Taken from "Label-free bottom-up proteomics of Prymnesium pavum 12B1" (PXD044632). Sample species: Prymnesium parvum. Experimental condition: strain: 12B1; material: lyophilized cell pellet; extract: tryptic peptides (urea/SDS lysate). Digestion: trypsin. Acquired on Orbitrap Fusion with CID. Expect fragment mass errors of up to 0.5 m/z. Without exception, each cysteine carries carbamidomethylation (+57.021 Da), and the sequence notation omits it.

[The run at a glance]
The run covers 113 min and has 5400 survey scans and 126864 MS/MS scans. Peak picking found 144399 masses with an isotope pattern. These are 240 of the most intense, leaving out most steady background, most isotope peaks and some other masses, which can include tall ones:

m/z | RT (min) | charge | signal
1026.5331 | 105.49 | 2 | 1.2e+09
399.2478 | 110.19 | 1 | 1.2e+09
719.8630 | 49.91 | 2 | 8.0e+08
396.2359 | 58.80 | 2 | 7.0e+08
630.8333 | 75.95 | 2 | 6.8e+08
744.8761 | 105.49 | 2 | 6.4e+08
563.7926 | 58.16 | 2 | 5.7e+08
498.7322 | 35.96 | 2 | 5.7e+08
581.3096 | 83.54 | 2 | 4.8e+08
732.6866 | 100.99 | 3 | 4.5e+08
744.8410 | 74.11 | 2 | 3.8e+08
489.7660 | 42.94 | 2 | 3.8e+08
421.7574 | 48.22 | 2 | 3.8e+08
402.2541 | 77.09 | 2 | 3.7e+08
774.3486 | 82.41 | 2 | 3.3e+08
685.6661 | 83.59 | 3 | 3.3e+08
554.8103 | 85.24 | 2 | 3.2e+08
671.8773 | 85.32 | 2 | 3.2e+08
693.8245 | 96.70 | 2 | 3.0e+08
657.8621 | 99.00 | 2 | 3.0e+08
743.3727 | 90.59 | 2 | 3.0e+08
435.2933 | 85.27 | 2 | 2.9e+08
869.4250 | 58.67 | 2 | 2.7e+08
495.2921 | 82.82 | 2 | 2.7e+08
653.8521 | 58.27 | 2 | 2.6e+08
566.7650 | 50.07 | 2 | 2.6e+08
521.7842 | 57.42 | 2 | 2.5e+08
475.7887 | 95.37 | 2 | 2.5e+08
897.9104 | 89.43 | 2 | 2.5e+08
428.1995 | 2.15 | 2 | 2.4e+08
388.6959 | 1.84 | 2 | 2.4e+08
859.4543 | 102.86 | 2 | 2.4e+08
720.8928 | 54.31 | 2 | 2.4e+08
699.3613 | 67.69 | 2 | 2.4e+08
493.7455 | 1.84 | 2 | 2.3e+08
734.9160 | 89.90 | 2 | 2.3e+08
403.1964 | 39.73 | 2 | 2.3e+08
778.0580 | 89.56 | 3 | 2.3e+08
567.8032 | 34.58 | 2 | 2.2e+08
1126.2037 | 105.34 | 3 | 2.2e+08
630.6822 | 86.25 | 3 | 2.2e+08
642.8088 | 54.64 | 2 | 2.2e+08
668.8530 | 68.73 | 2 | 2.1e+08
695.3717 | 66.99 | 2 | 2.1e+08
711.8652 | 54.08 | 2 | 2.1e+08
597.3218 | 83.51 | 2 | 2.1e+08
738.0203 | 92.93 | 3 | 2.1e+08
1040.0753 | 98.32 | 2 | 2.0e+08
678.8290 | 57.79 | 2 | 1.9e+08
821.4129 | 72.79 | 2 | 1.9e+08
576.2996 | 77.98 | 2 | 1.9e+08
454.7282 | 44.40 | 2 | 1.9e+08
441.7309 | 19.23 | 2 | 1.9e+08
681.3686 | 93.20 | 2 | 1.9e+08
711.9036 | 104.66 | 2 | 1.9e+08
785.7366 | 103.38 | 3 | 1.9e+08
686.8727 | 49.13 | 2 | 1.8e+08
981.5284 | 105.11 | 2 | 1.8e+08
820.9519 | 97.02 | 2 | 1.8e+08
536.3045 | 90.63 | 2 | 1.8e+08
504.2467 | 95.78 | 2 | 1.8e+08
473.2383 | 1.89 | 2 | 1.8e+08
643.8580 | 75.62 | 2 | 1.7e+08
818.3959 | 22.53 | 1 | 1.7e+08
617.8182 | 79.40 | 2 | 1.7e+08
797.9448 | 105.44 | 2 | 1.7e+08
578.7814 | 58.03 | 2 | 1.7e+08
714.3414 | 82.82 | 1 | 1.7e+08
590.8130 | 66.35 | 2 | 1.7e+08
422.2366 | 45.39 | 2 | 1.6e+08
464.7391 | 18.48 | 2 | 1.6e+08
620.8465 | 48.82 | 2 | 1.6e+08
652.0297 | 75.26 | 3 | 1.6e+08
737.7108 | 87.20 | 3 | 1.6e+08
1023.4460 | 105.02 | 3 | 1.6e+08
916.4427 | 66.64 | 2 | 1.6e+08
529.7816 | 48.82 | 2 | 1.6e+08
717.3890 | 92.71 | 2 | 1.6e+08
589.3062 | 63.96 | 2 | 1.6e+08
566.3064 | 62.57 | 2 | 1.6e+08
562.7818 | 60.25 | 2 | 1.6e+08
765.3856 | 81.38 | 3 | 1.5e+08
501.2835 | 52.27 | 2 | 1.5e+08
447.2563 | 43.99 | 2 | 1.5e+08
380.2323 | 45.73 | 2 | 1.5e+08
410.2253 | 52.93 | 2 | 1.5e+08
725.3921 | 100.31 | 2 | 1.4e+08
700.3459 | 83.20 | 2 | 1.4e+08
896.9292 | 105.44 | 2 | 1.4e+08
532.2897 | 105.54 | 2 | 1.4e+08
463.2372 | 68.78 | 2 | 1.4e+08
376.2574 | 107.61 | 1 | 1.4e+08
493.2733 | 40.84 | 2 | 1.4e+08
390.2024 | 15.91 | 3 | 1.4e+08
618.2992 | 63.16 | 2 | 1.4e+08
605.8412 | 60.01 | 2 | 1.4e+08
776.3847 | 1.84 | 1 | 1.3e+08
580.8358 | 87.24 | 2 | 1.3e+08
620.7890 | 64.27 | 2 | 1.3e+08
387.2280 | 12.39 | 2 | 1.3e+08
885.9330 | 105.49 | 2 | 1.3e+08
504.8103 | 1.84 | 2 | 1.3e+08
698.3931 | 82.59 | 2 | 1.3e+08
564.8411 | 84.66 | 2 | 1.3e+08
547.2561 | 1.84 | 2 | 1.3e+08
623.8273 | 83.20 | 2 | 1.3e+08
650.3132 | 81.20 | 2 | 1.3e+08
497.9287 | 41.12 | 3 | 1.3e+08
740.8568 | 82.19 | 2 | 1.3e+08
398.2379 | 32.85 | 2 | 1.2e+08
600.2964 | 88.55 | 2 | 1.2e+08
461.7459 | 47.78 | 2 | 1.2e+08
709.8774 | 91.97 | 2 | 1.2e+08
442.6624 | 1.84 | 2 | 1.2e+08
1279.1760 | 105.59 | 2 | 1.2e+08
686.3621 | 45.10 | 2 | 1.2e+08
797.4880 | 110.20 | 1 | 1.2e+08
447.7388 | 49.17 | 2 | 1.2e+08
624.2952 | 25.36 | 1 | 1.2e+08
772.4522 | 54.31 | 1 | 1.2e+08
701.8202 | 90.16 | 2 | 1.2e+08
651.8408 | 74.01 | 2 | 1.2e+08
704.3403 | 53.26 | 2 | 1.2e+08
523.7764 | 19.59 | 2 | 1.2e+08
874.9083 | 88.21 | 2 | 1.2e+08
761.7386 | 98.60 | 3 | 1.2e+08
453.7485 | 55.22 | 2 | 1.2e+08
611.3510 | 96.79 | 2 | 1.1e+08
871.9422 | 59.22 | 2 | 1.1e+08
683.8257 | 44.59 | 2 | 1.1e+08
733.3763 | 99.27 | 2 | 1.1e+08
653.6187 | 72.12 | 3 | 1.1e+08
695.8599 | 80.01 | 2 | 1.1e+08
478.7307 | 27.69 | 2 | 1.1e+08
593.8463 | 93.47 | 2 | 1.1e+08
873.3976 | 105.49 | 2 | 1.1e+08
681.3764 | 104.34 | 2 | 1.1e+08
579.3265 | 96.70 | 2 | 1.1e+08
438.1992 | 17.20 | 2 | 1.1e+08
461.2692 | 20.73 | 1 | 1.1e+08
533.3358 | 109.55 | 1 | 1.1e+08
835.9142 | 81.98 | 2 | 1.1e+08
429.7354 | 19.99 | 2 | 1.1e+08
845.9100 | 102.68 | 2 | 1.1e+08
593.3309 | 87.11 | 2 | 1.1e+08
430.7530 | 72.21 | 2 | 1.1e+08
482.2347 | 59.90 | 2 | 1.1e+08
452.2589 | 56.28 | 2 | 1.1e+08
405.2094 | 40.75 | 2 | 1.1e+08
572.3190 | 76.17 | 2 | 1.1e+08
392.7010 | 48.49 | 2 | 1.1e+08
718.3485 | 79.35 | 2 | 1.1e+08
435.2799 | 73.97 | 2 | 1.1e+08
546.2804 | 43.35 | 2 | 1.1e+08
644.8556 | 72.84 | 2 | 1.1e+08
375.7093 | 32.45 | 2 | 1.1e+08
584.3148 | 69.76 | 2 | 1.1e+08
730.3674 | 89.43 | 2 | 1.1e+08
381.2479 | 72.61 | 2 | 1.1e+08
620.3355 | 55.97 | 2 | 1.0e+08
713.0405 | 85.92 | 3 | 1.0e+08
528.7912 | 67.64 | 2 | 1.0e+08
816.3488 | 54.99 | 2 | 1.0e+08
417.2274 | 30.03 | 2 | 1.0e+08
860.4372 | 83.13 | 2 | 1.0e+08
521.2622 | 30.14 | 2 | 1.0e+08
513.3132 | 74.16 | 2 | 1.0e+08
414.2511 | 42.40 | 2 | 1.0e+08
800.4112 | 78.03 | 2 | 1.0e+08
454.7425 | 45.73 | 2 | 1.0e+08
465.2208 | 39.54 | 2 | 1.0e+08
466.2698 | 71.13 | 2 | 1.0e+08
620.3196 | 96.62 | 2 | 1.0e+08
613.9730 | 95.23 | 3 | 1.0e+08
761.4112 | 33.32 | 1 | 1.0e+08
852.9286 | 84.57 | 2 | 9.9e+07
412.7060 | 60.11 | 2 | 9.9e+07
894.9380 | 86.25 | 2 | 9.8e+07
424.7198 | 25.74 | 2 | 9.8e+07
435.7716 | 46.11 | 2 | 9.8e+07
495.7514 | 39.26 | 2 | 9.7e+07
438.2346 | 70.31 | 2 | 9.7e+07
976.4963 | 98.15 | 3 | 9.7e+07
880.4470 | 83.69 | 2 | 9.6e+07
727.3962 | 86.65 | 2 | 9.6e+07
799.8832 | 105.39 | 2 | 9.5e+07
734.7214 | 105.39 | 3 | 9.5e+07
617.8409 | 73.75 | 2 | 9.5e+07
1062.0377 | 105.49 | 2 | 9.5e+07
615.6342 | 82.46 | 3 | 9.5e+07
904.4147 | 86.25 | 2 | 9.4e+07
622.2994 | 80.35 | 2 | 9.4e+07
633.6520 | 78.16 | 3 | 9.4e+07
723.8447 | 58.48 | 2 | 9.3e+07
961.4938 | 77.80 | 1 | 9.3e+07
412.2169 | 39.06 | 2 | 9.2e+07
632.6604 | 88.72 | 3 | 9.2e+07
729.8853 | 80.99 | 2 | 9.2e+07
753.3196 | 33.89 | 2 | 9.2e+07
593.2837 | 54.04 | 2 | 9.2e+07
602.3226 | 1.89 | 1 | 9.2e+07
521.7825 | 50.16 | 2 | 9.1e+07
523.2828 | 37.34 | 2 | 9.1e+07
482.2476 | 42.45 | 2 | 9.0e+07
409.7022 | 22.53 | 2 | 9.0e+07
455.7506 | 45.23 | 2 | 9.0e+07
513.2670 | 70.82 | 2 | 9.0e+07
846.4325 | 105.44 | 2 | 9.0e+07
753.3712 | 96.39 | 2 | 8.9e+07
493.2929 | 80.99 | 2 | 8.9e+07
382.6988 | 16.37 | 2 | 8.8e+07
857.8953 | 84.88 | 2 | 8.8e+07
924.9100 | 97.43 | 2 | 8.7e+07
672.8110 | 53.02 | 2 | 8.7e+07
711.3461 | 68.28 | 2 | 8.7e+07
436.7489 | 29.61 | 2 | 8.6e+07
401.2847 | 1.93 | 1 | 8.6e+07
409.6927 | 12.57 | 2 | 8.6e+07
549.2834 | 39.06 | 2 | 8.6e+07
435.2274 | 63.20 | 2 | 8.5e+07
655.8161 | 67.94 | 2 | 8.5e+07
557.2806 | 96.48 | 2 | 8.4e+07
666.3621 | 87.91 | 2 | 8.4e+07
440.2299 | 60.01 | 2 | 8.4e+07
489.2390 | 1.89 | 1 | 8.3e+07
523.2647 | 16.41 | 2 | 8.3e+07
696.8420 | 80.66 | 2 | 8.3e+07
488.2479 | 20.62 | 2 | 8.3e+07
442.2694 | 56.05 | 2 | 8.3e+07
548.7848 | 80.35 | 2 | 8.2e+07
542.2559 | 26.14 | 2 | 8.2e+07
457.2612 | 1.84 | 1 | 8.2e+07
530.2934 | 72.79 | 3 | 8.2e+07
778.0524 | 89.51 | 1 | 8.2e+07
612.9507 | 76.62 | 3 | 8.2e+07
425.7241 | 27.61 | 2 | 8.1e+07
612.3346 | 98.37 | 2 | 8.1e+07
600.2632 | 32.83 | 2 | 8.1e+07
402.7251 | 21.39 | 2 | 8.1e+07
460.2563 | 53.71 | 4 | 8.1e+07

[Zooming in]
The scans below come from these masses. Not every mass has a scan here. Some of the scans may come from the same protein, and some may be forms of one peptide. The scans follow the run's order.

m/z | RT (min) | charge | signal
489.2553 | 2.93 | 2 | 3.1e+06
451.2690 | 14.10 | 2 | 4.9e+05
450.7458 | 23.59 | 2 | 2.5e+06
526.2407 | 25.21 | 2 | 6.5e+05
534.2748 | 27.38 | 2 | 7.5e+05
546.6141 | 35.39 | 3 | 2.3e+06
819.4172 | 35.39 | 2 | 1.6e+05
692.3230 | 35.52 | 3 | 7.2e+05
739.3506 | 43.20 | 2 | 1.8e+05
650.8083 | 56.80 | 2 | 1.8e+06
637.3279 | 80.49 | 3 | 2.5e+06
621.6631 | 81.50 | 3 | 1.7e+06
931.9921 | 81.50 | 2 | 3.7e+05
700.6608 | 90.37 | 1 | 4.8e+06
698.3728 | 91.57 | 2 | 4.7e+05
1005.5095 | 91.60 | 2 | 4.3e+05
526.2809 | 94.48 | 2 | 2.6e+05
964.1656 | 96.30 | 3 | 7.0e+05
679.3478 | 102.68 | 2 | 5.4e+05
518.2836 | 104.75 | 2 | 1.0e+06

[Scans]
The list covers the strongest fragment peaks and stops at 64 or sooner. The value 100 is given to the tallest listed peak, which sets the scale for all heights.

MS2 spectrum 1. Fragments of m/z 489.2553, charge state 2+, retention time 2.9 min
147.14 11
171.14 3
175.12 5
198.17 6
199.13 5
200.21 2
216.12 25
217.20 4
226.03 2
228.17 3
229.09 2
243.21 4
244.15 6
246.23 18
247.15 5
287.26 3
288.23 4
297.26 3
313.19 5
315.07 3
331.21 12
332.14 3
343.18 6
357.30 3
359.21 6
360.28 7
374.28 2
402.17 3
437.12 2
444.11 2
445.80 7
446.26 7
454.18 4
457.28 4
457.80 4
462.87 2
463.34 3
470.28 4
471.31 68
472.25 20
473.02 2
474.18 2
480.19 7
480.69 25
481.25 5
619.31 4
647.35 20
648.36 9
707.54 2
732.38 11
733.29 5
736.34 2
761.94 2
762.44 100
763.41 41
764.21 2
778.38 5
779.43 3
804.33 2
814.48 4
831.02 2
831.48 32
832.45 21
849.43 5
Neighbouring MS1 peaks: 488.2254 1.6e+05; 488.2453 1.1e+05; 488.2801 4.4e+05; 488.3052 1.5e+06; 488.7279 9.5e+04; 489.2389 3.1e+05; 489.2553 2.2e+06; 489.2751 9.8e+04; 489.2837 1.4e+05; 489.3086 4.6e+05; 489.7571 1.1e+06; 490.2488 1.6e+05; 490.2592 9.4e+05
Interpreted peaks: none
Proposed sequence: unassigned

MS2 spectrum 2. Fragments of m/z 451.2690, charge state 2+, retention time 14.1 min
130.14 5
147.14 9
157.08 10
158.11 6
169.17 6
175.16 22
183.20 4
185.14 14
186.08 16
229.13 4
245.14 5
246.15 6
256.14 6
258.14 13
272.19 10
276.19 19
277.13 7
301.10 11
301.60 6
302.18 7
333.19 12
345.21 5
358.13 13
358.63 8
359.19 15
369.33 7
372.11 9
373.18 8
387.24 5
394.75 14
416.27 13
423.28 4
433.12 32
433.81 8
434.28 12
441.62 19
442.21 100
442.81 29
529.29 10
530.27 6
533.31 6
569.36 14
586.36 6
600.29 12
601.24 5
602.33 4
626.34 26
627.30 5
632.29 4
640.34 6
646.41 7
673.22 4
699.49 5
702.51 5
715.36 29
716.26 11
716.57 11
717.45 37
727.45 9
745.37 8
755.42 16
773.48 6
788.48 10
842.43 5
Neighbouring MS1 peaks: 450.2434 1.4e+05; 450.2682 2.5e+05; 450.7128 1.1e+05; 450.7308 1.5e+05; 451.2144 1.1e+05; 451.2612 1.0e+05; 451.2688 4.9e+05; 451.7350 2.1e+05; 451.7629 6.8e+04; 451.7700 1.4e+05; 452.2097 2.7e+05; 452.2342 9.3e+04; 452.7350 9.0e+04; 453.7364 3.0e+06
Interpreted peaks: 147.14 y1 +K, 276.19 y2 +E, 533.31 y4 +KE, 646.41 y5 +L, 717.45 y6 +A, 359.19 y6^2, 788.48 y7 +A, 394.75 y7^2, 185.14 b2 +IA, 256.14 b3 +A, 369.33 b4 +L, 626.34 b6 +KE, 755.42 b7 +E, 130.14 y1-NH3, 387.24 y3-H2O, 699.49 y6-H2O, 157.08 a2, 727.45 a7, 258.14 y2-H2O or y4-H2O^2, 442.21 precursor-H2O^2, 627.30 b6 isotope
Proposed sequence: IAALKEEK, 99%

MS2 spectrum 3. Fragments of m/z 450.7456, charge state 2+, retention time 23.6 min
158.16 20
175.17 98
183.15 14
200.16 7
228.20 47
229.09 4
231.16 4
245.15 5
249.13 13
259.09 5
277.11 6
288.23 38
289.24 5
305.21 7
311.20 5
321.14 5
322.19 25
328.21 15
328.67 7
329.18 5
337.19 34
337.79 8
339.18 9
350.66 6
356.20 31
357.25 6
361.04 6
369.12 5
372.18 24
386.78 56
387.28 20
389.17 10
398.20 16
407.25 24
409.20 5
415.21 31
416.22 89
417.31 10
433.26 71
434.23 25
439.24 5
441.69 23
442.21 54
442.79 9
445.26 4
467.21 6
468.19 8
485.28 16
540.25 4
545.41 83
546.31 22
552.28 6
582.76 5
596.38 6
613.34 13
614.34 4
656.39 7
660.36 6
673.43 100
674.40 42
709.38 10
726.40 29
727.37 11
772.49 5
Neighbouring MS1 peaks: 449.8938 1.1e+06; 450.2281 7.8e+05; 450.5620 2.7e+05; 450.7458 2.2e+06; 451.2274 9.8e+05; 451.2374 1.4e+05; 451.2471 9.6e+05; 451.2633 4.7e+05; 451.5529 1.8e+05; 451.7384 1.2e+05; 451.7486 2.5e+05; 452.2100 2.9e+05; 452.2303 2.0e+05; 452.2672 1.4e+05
Interpreted peaks: 175.17 y1 +R, 288.23 y2 +I, 416.22 y3 +Q, 545.41 y4 +E, 673.43 y5 +Q, 337.19 y5^2, 772.49 y6 +V, 386.78 y6^2, 415.21 y7^2 +G, 228.20 b3 +AGV, 356.20 b4 +Q, 485.28 b5 +E, 613.34 b6 +Q, 726.40 b7 +I, 158.16 y1-NH3, 398.20 y3-H2O, 656.39 y5-NH3, 339.18 b4-NH3, 467.21 b5-H2O, 468.19 b5-NH3, 596.38 b6-NH3, 709.38 b7-NH3, 200.16 a3, 328.21 a4 or y5-H2O^2, 441.69 precursor-H2O^2, 357.25 b4 isotope, 417.31 y3 isotope, 546.31 y4 isotope, 614.34 b6 isotope, 674.40 y5 isotope, 727.37 b7 isotope
Proposed sequence: AGVQEQIR, 99%

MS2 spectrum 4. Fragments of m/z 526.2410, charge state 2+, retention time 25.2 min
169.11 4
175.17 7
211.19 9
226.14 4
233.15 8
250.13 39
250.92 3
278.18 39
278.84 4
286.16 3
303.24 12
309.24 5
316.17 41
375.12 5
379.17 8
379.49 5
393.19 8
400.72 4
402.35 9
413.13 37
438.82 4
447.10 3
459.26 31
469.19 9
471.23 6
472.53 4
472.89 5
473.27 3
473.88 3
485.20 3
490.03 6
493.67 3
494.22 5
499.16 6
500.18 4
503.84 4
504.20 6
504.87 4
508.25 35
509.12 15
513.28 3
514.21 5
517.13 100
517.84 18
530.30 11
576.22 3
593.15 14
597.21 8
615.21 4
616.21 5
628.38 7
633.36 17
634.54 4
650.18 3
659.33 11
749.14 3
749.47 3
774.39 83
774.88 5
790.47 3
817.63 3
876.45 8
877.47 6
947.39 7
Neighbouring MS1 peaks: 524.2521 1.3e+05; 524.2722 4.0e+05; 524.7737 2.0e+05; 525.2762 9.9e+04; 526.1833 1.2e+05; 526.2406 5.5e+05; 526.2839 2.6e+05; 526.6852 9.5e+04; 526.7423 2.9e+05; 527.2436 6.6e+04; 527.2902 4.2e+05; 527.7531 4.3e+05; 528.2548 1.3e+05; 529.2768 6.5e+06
Interpreted peaks: 175.17 y1 +R, 303.24 y2 +Q, 402.35 y3 +V, 459.26 y4 +G, 530.30 y5 +A, 659.33 y6 +E, 774.39 y7 +D, 469.19 y8^2 +Y, 278.18 b2 +NY, 393.19 b3 +D, 593.15 b5 +EA, 650.18 b6 +G, 749.47 b7 +V, 286.16 y2-NH3, 513.28 y5-NH3, 375.12 b3-H2O, 504.20 b4-H2O, 576.22 b5-NH3, 633.36 b6-NH3, 250.13 a2, 494.22 a4, 517.13 precursor-H2O^2, 634.54 b6-NH3 isotope
Proposed sequence: NYDEAGVQR, 99%

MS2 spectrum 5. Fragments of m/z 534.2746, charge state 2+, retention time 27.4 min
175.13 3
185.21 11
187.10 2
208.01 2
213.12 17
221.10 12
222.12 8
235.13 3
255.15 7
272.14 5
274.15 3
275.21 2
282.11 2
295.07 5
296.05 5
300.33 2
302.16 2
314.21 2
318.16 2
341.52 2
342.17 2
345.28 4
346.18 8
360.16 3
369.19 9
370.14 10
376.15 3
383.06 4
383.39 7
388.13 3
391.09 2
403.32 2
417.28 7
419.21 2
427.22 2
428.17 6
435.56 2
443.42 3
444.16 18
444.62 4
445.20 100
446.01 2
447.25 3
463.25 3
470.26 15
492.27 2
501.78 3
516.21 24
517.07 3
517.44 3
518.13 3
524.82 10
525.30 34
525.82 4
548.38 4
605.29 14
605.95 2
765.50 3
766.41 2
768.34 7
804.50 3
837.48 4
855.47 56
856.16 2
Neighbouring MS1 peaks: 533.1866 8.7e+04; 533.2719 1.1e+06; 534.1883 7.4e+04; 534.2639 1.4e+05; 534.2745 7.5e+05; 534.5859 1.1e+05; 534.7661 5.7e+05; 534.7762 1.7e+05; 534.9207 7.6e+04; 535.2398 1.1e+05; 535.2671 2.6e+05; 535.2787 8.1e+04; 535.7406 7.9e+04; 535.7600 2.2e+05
Interpreted peaks: 175.13 y1 +R, 376.15 y3 +NS, 447.25 y4 +A, 548.38 y5 +T, 605.29 y6 +G, 768.34 y7 +Y, 855.47 y8 +S, 213.12 b2 +IV, 300.33 b3 +S, 463.25 b4 +Y, 282.11 b3-H2O, 445.20 b4-H2O, 185.21 a2, 272.14 a3, 525.30 precursor-H2O^2, 446.01 b4-H2O isotope
Proposed sequence: IVSYGTANSR, 99%

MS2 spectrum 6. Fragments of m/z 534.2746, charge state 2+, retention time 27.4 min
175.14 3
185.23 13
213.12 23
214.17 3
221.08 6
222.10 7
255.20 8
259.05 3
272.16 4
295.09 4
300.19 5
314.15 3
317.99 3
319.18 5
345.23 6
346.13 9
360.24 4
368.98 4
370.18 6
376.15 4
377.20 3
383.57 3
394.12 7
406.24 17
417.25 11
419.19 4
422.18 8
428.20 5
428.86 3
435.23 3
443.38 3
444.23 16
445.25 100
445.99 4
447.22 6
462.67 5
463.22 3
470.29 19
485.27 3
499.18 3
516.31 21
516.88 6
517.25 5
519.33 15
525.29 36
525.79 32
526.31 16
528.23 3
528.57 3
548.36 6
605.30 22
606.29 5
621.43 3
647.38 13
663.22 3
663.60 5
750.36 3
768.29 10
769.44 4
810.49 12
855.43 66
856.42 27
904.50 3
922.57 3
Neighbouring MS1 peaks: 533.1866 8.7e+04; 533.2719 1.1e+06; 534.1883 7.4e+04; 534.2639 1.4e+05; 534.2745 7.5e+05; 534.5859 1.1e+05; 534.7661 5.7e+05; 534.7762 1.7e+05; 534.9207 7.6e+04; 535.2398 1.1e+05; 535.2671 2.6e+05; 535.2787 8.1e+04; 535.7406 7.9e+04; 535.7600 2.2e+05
Same precursor as scan 5 and at about the same time. Shared peaks include scan 5's b4, y1, y3, y4, y5, y6, y7 and y8.
Interpreted peaks: 175.14 y1 +R, 376.15 y3 +NS, 447.22 y4 +A, 548.36 y5 +T, 605.30 y6 +G, 768.29 y7 +Y, 855.43 y8 +S, 428.20 y8^2, 213.12 b2 +IV, 300.19 b3 +S, 463.22 b4 +Y, 621.43 b6 +GT, 750.36 y7-H2O, 445.25 b4-H2O, 185.23 a2, 272.16 a3, 435.23 a4, 525.29 precursor-H2O^2, 606.29 y6 isotope, 769.44 y7 isotope, 856.42 y8 isotope
Proposed sequence: IVSYGTANSR, 99%

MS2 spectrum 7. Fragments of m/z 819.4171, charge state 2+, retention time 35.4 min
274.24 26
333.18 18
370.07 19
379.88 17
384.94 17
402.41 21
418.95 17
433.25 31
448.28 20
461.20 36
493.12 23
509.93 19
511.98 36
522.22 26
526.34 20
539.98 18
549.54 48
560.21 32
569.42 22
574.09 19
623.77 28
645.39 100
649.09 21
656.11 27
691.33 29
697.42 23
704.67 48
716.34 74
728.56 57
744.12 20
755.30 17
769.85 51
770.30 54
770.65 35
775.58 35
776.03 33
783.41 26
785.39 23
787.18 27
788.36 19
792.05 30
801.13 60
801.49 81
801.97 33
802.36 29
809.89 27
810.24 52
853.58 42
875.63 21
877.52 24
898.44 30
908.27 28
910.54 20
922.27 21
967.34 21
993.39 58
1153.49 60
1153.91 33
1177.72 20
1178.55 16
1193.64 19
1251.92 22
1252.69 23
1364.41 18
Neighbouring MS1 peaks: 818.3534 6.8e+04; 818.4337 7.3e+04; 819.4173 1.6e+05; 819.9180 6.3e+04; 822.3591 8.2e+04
Interpreted peaks: 333.18 y3 +TGR, 461.20 y5 +GA, 574.09 y6 +I, 645.39 y7 +A, 716.34 y8 +A, 853.58 y9 +H, 910.54 y10 +G, 1153.49 y12 +NE, 1252.69 y13 +V, 770.30 y16^2 +SAQ, 728.56 b7, 785.39 b8 +G, 922.27 b9 +H, 993.39 b10 +A, 1177.72 b12 +AI, 810.24 precursor-H2O^2, 1178.55 b12 isotope
Proposed sequence: VSAQVNEGHAAIGATGR, 99%

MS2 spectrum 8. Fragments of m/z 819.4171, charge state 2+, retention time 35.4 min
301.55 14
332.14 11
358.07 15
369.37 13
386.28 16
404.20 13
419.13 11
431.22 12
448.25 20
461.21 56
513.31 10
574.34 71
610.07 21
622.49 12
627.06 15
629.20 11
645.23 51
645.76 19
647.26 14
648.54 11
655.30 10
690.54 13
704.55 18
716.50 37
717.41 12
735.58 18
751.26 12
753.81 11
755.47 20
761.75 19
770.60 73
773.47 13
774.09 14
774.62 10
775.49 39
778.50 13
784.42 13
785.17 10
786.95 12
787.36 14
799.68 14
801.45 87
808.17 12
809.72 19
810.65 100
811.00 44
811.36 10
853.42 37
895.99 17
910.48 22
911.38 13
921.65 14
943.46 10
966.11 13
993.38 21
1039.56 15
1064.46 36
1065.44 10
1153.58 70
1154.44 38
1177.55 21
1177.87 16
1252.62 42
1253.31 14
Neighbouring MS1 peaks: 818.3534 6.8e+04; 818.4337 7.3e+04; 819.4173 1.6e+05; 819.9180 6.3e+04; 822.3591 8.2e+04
Same precursor as scan 7 and at about the same time. Shared peaks include that scan's y5, y6, y7, y8, y9, y10, y12 and y13.
Interpreted peaks: 404.20 y4, 461.21 y5 +G, 574.34 y6 +I, 645.23 y7 +A, 716.50 y8 +A, 853.42 y9 +H, 910.48 y10 +G, 1039.56 y11 +E, 1153.58 y12 +N, 1252.62 y13 +V, 627.06 y13^2, 993.38 b10, 1064.46 b11 +A, 1177.55 b12 +I, 386.28 b4 or y4-H2O, 810.65 precursor-H2O^2, 717.41 y8 isotope, 911.38 y10 isotope, 1065.44 b11 isotope, 1154.44 y12 isotope
Proposed sequence: VSAQVNEGHAAIGATGR, 99%

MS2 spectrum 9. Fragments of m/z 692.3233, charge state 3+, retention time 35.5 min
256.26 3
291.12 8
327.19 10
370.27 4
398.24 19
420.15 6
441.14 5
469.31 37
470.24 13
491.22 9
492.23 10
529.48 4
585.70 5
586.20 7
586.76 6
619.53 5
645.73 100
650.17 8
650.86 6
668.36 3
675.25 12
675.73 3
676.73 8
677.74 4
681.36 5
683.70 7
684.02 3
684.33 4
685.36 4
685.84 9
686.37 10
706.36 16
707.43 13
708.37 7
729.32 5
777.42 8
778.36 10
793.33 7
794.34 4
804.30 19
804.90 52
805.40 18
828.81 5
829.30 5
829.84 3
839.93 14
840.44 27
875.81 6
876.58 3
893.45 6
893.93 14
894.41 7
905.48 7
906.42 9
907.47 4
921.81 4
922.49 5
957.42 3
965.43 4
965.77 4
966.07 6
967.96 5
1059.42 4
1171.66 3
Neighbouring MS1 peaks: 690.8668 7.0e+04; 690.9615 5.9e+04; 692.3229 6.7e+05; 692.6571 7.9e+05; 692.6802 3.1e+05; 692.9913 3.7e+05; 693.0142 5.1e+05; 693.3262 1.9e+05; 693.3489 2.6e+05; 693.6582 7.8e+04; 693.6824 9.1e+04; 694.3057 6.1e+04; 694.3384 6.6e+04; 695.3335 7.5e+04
Interpreted peaks: 291.12 y3 +GSK, 420.15 y4 +E, 491.22 y5 +A, 706.36 y7 +SQ, 777.42 y8 +A, 905.48 y9 +Q, 650.17 b12^2, 685.36 b13^2 +A, 676.73 b13-H2O^2 or b13-NH3^2, 686.37 precursor-H2O^3
Proposed sequence: DRPAANSESELQASQAEGSK, 99%

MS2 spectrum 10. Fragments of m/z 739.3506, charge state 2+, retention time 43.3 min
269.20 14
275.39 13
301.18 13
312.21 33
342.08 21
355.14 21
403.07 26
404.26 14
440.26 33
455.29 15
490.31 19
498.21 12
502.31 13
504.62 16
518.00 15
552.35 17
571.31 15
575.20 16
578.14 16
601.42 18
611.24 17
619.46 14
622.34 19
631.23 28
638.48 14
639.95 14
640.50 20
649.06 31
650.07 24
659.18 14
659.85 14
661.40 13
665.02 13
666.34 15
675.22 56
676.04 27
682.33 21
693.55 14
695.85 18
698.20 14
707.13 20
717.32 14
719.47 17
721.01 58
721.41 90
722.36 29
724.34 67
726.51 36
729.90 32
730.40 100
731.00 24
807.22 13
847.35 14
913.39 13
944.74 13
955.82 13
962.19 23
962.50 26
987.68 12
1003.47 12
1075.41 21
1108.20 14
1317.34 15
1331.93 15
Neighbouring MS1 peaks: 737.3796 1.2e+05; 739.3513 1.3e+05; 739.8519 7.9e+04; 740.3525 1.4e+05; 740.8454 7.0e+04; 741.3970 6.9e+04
Interpreted peaks: 847.35 y7, 1075.41 y9 +ID, 695.85 y12^2 +SVE, 403.07 b4, 631.23 b6 +ID, 666.34 b12^2, 498.21 b5-H2O, 730.40 precursor-H2O^2
Proposed sequence: SSVEIDIDDNDKK, 99%

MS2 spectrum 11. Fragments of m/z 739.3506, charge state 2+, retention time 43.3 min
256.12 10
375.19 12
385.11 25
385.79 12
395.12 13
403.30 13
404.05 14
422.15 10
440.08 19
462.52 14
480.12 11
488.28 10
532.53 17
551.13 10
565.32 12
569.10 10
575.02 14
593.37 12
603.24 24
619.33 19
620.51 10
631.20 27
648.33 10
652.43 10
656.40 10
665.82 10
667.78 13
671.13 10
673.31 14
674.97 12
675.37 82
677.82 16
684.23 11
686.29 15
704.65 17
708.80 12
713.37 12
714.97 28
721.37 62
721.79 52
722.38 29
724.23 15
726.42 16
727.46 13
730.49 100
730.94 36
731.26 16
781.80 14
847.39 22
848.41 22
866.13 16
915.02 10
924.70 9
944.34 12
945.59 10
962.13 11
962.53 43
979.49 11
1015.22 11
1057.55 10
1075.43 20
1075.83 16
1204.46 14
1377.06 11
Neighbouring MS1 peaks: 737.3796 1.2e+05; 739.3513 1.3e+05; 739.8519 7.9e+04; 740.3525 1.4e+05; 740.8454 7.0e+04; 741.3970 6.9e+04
Same precursor as scan 10 and at about the same time. The peaks in common include that scan's b4, b6, y7 and y9.
Interpreted peaks: 619.33 y5, 847.39 y7 +ID, 962.53 y8 +D, 1075.43 y9 +I, 1204.46 y10 +E, 652.43 y11^2 +V, 403.30 b4, 631.20 b6 +ID, 1057.55 y9-H2O, 256.12 b3-H2O, 385.11 b4-H2O, 726.42 b7-H2O, 375.19 a4, 488.28 a5, 730.49 precursor-H2O^2, 620.51 y5 isotope
Proposed sequence: SSVEIDIDDNDKK, 99%

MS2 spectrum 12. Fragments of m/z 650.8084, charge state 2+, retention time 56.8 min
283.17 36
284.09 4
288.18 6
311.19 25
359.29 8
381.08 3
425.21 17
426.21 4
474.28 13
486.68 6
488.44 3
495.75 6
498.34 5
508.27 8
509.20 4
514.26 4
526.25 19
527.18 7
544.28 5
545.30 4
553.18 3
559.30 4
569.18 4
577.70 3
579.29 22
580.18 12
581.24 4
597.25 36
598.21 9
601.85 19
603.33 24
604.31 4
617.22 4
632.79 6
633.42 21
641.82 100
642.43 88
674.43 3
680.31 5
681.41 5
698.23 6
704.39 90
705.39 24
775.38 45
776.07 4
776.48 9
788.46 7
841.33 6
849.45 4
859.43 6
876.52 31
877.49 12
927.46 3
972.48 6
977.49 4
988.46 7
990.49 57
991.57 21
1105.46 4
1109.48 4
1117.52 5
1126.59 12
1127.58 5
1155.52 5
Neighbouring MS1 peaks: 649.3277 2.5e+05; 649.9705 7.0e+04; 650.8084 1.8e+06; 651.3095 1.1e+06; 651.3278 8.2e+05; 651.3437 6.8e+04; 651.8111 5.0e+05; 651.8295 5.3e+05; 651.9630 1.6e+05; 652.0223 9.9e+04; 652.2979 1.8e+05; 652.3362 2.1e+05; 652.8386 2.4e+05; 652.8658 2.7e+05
Interpreted peaks: 288.18 y2 +IR, 359.29 y3 +A, 474.28 y4 +D, 603.33 y5 +E, 704.39 y6 +T, 775.38 y7 +A, 876.52 y8 +T, 990.49 y9 +N, 495.75 y9^2, 311.19 b2 +FY, 425.21 b3 +N, 526.25 b4 +T, 597.25 b5 +A, 698.23 b6 +T, 1126.59 b10, 859.43 y8-NH3, 972.48 y9-H2O, 508.27 b4-H2O, 579.29 b5-H2O, 680.31 b6-H2O, 1109.48 b10-NH3, 283.17 a2, 498.34 a4, 641.82 precursor-H2O^2, 426.21 b3 isotope, 527.18 b4 isotope, 598.21 b5 isotope, 604.31 y5 isotope, 705.39 y6 isotope, 877.49 y8 isotope, 991.57 y9 isotope, 1127.58 b10 isotope
Proposed sequence: FYNTATEDAIR, 99%

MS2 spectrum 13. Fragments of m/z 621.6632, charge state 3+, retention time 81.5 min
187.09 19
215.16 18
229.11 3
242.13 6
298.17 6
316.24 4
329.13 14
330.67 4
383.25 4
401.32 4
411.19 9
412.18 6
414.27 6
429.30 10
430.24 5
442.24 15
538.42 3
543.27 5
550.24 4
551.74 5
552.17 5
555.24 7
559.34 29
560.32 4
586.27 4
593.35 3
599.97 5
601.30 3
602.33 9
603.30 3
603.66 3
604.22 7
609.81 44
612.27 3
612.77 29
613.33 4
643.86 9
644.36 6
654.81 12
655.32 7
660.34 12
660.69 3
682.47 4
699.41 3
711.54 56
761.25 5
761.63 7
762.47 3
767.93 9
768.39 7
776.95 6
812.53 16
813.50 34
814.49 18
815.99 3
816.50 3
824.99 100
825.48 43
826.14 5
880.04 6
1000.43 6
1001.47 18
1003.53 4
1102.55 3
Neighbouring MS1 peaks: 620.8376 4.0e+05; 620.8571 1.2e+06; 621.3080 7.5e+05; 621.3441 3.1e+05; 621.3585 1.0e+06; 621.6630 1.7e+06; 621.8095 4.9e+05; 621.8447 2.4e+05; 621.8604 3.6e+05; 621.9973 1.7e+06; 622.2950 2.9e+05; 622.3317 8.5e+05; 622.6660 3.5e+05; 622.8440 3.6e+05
Interpreted peaks: 559.34 y5, 660.34 y6 +T, 330.67 y6^2, 586.27 y11^2, 654.81 y12^2 +H, 711.54 y13^2 +I, 767.93 y14^2 +L, 824.99 y15^2 +N, 215.16 b2 +DV, 329.13 b3 +N, 442.24 b4 +L, 555.24 b5 +I, 1003.53 b9, 1102.55 b10 +V, 551.74 b10^2, 602.33 b11^2 +T, 643.86 b12-H2O^2, 187.09 a2, 414.27 a4, 560.32 y5 isotope
Proposed sequence: DVNLIHPVDVTTPVESK, 99%

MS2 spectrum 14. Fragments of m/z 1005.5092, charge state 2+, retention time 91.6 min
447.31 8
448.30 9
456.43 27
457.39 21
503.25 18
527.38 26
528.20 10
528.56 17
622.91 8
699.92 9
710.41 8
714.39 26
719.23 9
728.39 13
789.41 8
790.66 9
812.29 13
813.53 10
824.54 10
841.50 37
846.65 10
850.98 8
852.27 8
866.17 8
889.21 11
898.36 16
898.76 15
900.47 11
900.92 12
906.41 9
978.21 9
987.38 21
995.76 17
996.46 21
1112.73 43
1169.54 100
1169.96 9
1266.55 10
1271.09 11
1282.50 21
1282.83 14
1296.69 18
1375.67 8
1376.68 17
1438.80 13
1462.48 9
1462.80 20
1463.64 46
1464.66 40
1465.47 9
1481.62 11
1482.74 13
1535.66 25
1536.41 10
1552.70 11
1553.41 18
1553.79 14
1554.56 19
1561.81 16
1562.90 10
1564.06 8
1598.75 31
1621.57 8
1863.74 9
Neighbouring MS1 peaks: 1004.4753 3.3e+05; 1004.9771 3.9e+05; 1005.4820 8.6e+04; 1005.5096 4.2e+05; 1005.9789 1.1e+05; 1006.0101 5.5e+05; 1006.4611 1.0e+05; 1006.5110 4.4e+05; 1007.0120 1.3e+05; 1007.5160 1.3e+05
Interpreted peaks: 714.39 y6, 900.47 y8 +GE, 1112.73 y10 +PD, 1169.54 y11 +G, 1282.50 y12 +L, 1438.80 y14 +GV, 1598.75 y15 +C, 728.39 b7, 841.50 b8 +L, 898.36 b9 +G, 1296.69 b13, 1621.57 b16 +PVE, 1863.74 b18 +LE, 710.41 b7-H2O, 824.54 b8-NH3, 1375.67 b14-H2O, 1376.68 b14-NH3, 996.46 precursor-H2O^2
Proposed sequence: AQLVCGVLGPDGEPVELEK, 99%

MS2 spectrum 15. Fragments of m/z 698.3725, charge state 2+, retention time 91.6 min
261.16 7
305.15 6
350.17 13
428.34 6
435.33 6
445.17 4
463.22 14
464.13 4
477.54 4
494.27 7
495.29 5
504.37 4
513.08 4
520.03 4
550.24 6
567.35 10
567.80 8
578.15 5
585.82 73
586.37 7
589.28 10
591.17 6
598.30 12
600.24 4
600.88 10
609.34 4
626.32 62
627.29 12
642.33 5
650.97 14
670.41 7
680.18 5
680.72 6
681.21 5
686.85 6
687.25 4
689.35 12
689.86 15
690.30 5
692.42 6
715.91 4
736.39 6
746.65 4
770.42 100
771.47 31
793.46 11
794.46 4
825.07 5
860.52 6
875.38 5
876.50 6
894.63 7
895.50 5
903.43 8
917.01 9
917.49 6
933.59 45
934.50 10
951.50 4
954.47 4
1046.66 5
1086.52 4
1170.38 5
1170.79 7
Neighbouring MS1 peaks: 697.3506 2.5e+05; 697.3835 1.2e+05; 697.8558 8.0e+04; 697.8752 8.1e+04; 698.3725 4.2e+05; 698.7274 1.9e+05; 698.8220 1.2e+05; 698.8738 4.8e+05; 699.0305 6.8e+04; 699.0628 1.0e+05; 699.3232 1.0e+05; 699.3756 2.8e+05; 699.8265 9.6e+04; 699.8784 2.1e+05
Interpreted peaks: 770.42 y7, 933.59 y8 +Y, 1046.66 y9 +L, 589.28 y10^2 +M, 350.17 b3 +FAM, 463.22 b4 +L, 626.32 b5 +Y, 445.17 b4-H2O, 435.33 a4, 598.30 a5, 689.35 precursor-H2O^2, 464.13 b4 isotope, 627.29 b5 isotope, 771.47 y7 isotope, 934.50 y8 isotope
Proposed sequence: FAMLYPTAVVQR, 90%

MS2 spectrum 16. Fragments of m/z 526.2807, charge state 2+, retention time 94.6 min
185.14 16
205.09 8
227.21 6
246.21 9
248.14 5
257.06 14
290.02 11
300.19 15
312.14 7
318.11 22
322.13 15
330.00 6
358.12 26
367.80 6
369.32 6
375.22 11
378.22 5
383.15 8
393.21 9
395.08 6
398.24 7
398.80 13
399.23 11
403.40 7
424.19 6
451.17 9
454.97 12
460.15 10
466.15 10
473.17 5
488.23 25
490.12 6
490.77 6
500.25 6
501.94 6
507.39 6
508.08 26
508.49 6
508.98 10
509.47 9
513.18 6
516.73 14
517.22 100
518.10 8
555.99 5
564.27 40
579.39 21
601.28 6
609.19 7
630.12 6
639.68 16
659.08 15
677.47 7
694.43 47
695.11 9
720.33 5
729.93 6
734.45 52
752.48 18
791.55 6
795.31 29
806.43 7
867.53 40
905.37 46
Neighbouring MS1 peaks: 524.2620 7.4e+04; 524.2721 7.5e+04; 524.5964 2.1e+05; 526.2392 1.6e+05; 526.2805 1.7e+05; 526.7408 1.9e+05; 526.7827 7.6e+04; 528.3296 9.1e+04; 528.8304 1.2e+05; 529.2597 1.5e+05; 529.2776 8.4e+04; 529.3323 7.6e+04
Interpreted peaks: 322.13 y2 +FR, 451.17 y3 +E, 564.27 y4 +L, 677.47 y5 +I, 734.45 y6 +G, 367.80 y6^2, 424.19 y7^2 +L, 205.09 b2 +M(+15.99)G, 318.11 b3 +L, 375.22 b4 +G, 488.23 b5 +I, 601.28 b6 +L, 300.19 b3-H2O, 517.22 precursor-H2O^2
Proposed sequence: M(+15.99)GLGILEFR, 99%

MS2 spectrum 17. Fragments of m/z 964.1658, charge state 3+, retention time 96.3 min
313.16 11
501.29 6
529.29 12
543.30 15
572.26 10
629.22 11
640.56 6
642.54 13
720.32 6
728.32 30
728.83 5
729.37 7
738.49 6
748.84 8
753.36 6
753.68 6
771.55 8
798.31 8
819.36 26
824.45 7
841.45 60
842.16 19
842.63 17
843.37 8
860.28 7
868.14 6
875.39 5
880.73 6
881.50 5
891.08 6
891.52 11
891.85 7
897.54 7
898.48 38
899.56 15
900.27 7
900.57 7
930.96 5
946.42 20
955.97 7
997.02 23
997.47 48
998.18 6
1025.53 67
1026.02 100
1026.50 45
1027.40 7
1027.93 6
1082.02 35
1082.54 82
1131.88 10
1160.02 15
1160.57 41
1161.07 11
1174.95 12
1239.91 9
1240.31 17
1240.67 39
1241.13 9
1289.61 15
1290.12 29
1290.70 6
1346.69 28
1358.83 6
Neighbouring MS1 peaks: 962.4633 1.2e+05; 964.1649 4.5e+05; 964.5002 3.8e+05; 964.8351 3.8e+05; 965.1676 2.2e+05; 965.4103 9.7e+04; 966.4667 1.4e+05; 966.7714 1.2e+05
Relative to scan 14, this peptide measures about 880.47 Da heavier. Shared peaks include scan 14's b7, b8 and b9.
Interpreted peaks: 543.30 y5, 642.54 y6 +V, 771.55 y7 +E, 798.31 y14^2, 891.08 y16^2 +GE, 997.47 y18^2 +PD, 1026.02 y19^2 +G, 1082.54 y20^2 +L, 1131.88 y21^2 +V, 1160.57 y22^2 +G, 1240.31 y23^2 +C, 1290.12 y24^2 +V, 1346.69 y25^2 +L, 313.16 b3 +AQL, 572.26 b5 +VC, 629.22 b6 +G, 728.32 b7 +V, 841.45 b8 +L, 898.48 b9 +G, 868.14 b17^2, 1174.95 b22^2, 1358.83 b26^2, 753.36 y7-H2O, 824.45 b8-NH3
Proposed sequence: AQLVCGVLGPDGEPVELEKQEVPTGLR, 99%

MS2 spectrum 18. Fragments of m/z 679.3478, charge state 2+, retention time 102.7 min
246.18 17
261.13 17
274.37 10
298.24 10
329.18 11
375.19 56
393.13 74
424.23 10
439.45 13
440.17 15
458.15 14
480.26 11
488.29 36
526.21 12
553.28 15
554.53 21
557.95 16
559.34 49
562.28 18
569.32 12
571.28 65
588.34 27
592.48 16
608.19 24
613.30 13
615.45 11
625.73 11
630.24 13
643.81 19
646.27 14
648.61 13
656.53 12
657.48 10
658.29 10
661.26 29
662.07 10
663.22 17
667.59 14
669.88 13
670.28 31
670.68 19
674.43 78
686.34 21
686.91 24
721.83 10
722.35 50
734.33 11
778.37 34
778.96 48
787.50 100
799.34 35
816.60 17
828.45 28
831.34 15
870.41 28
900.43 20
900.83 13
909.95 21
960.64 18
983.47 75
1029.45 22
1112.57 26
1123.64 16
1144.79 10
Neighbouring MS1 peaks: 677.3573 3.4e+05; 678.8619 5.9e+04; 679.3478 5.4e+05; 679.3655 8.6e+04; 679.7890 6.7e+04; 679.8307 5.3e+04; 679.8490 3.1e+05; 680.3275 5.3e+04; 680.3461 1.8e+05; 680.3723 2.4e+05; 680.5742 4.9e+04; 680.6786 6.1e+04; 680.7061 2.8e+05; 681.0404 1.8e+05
Interpreted peaks: 246.18 y2 +AR, 375.19 y3 +E, 488.29 y4 +I, 559.34 y5 +A, 674.43 y6 +D, 787.50 y7 +I, 900.43 y8 +L, 1029.45 y9 +E, 643.81 y12^2 +AAD, 329.18 b4, 458.15 b5 +E, 571.28 b6 +L, 799.34 b8 +ID, 870.41 b9 +A, 983.47 b10 +I, 1112.57 b11 +E, 440.17 b5-H2O, 553.28 b6-H2O, 670.28 precursor-H2O^2
Proposed sequence: AAADELIDAIEAR, 99%

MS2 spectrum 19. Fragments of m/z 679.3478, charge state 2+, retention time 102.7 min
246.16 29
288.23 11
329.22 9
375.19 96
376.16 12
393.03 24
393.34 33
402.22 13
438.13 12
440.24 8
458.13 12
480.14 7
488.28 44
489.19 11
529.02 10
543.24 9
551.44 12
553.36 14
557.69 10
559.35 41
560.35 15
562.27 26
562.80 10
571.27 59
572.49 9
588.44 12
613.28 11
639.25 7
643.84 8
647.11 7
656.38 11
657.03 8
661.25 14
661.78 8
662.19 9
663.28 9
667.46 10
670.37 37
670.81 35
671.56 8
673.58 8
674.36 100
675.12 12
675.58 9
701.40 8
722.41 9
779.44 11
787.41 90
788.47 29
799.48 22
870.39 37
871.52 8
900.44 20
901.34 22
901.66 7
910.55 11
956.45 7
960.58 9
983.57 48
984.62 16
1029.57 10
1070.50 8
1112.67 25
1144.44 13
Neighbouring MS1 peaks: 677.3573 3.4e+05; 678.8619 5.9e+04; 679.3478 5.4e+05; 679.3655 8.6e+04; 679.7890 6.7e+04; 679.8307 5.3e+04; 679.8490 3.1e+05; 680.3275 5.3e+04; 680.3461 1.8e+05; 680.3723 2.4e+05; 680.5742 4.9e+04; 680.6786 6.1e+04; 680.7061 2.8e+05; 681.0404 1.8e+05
The same precursor as scan 18 and at about the same time. The peaks in common include that scan's y3, y4, y5, y6, y7, y8, y9 and y12^2.
Interpreted peaks: 246.16 y2 +AR, 375.19 y3 +E, 488.28 y4 +I, 559.35 y5 +A, 674.36 y6 +D, 787.41 y7 +I, 900.44 y8 +L, 1029.57 y9 +E, 1144.44 y10 +D, 643.84 y12^2 +AA, 329.22 b4, 458.13 b5 +E, 571.27 b6 +L, 799.48 b8 +ID, 870.39 b9 +A, 983.57 b10 +I, 1112.67 b11 +E, 440.24 b5-H2O, 553.36 b6-H2O, 543.24 a6, 656.38 y6-H2O or a7, 670.37 precursor-H2O^2, 376.16 y3 isotope, 489.19 y4 isotope, 560.35 y5 isotope, 788.47 y7 isotope, 871.52 b9 isotope, 984.62 b10 isotope
Proposed sequence: AAADELIDAIEAR, 99%

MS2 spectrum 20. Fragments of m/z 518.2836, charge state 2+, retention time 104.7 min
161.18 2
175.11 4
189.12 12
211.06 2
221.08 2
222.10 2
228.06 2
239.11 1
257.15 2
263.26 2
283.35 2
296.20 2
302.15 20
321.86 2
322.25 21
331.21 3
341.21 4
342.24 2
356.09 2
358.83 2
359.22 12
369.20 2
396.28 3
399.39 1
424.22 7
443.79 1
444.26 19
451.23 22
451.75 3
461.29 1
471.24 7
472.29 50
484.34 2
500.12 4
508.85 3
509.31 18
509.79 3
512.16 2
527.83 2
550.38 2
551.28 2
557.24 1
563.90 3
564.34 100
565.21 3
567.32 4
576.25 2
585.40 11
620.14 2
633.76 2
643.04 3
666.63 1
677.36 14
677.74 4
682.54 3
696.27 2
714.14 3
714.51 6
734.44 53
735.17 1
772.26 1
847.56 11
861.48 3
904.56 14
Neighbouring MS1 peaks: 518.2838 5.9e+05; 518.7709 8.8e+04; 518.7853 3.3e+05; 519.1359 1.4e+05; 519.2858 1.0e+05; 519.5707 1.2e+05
Compared with scan 16, the neutral mass is about 15.99 Da lighter. Recurring here: scan 16's y2, y3, y4, y5 and y6. Moved by the same mass: that scan's b2 to 189.12, b3 to 302.15, b4 to 359.22, b5 to 472.29, b6 to 585.40.
Interpreted peaks: 175.11 y1 +R, 322.25 y2 +F, 451.23 y3 +E, 564.34 y4 +L, 677.36 y5 +I, 734.44 y6 +G, 847.56 y7 +L, 904.56 y8 +G, 189.12 b2 +MG, 302.15 b3 +L, 359.22 b4 +G, 472.29 b5 +I, 585.40 b6 +L, 714.51 b7 +E, 861.48 b8 +F, 341.21 b4-H2O, 567.32 b6-H2O, 331.21 a4, 509.31 precursor-H2O^2, 565.21 y4 isotope
Proposed sequence: MGLGILEFR, 99%

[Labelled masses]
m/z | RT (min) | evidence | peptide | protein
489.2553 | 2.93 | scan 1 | unlabelled | -
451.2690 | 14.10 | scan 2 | IAALKEEK | EF-hand domain-containing protein (A0AB34JBD5)
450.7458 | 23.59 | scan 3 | AGVQEQIR | EF-hand domain-containing protein (A0AB34JBD5)
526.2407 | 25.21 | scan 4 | NYDEAGVQR | COP9 signalosome complex subunit 2 (A0AB34ILM0)
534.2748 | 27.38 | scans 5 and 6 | IVSYGTANSR | Alpha,alpha-trehalose-phosphate synthase (UDP-forming) (A0AB34IVF4)
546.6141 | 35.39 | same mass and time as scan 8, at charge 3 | VSAQVNEGHAAIGATGR | EF-hand domain-containing protein (A0AB34JBD5)
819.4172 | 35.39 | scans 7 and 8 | VSAQVNEGHAAIGATGR | EF-hand domain-containing protein (A0AB34JBD5)
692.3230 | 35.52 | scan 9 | DRPAANSESELQASQAEGSK | CCHC-type domain-containing protein (A0AB34JQ20)
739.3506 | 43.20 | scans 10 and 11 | SSVEIDIDDNDKK | Mitogen-activated protein kinase (A0AB34JPF2)
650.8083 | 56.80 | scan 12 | FYNTATEDAIR | EF-hand domain-containing protein (A0AB34JBD5)
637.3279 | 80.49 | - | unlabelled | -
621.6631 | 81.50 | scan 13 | DVNLIHPVDVTTPVESK | 3-hydroxyacyl-CoA dehydrogenase NAD binding domain-containing protein (A0AB34IWP0)
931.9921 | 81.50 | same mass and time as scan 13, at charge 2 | DVNLIHPVDVTTPVESK | 3-hydroxyacyl-CoA dehydrogenase NAD binding domain-containing protein (A0AB34IWP0)
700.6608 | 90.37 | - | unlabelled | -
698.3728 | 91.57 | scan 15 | FAMLYPTAVVQR | Alpha,alpha-trehalose-phosphate synthase (UDP-forming) (A0AB34IVF4)
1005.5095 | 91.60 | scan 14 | AQLVCGVLGPDGEPVELEK | Uncharacterized protein (A0AB34JIM2)
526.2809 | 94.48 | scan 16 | M(+15.99)GLGILEFR | 3-hydroxyacyl-CoA dehydrogenase NAD binding domain-containing protein (A0AB34IWP0)
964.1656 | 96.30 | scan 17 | AQLVCGVLGPDGEPVELEKQEVPTGLR | Uncharacterized protein (A0AB34JIM2)
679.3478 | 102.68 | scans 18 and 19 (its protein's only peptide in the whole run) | AAADELIDAIEAR | Uncharacterized protein (A0AB34IGB9) (rests on one peptide)
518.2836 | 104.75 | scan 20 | MGLGILEFR | 3-hydroxyacyl-CoA dehydrogenase NAD binding domain-containing protein (A0AB34IWP0)

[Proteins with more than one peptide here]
- Scans 2, 3, 7, 8 and 12: 4 peptides of EF-hand domain-containing protein (AB1Y20_003369, A0AB34JBD5). These scans cover residues 33-40, 43-53, 93-109 and 165-172 of its 246 residues.
- Scans 5, 6 and 15: 2 peptides of Alpha,alpha-trehalose-phosphate synthase (UDP-forming) (AB1Y20_007584, A0AB34IVF4). These scans cover residues 978-989 and 1028-1037 of its 1298 residues.
- Scans 13, 16 and 20: 2 peptides of 3-hydroxyacyl-CoA dehydrogenase NAD binding domain-containing protein (AB1Y20_008036, A0AB34IWP0). These scans cover residues 463-488 of its 495 residues.
- Scans 14 and 17: 2 peptides of Uncharacterized protein (AB1Y20_022681, A0AB34JIM2). These scans cover residues 131-157 of its 193 residues.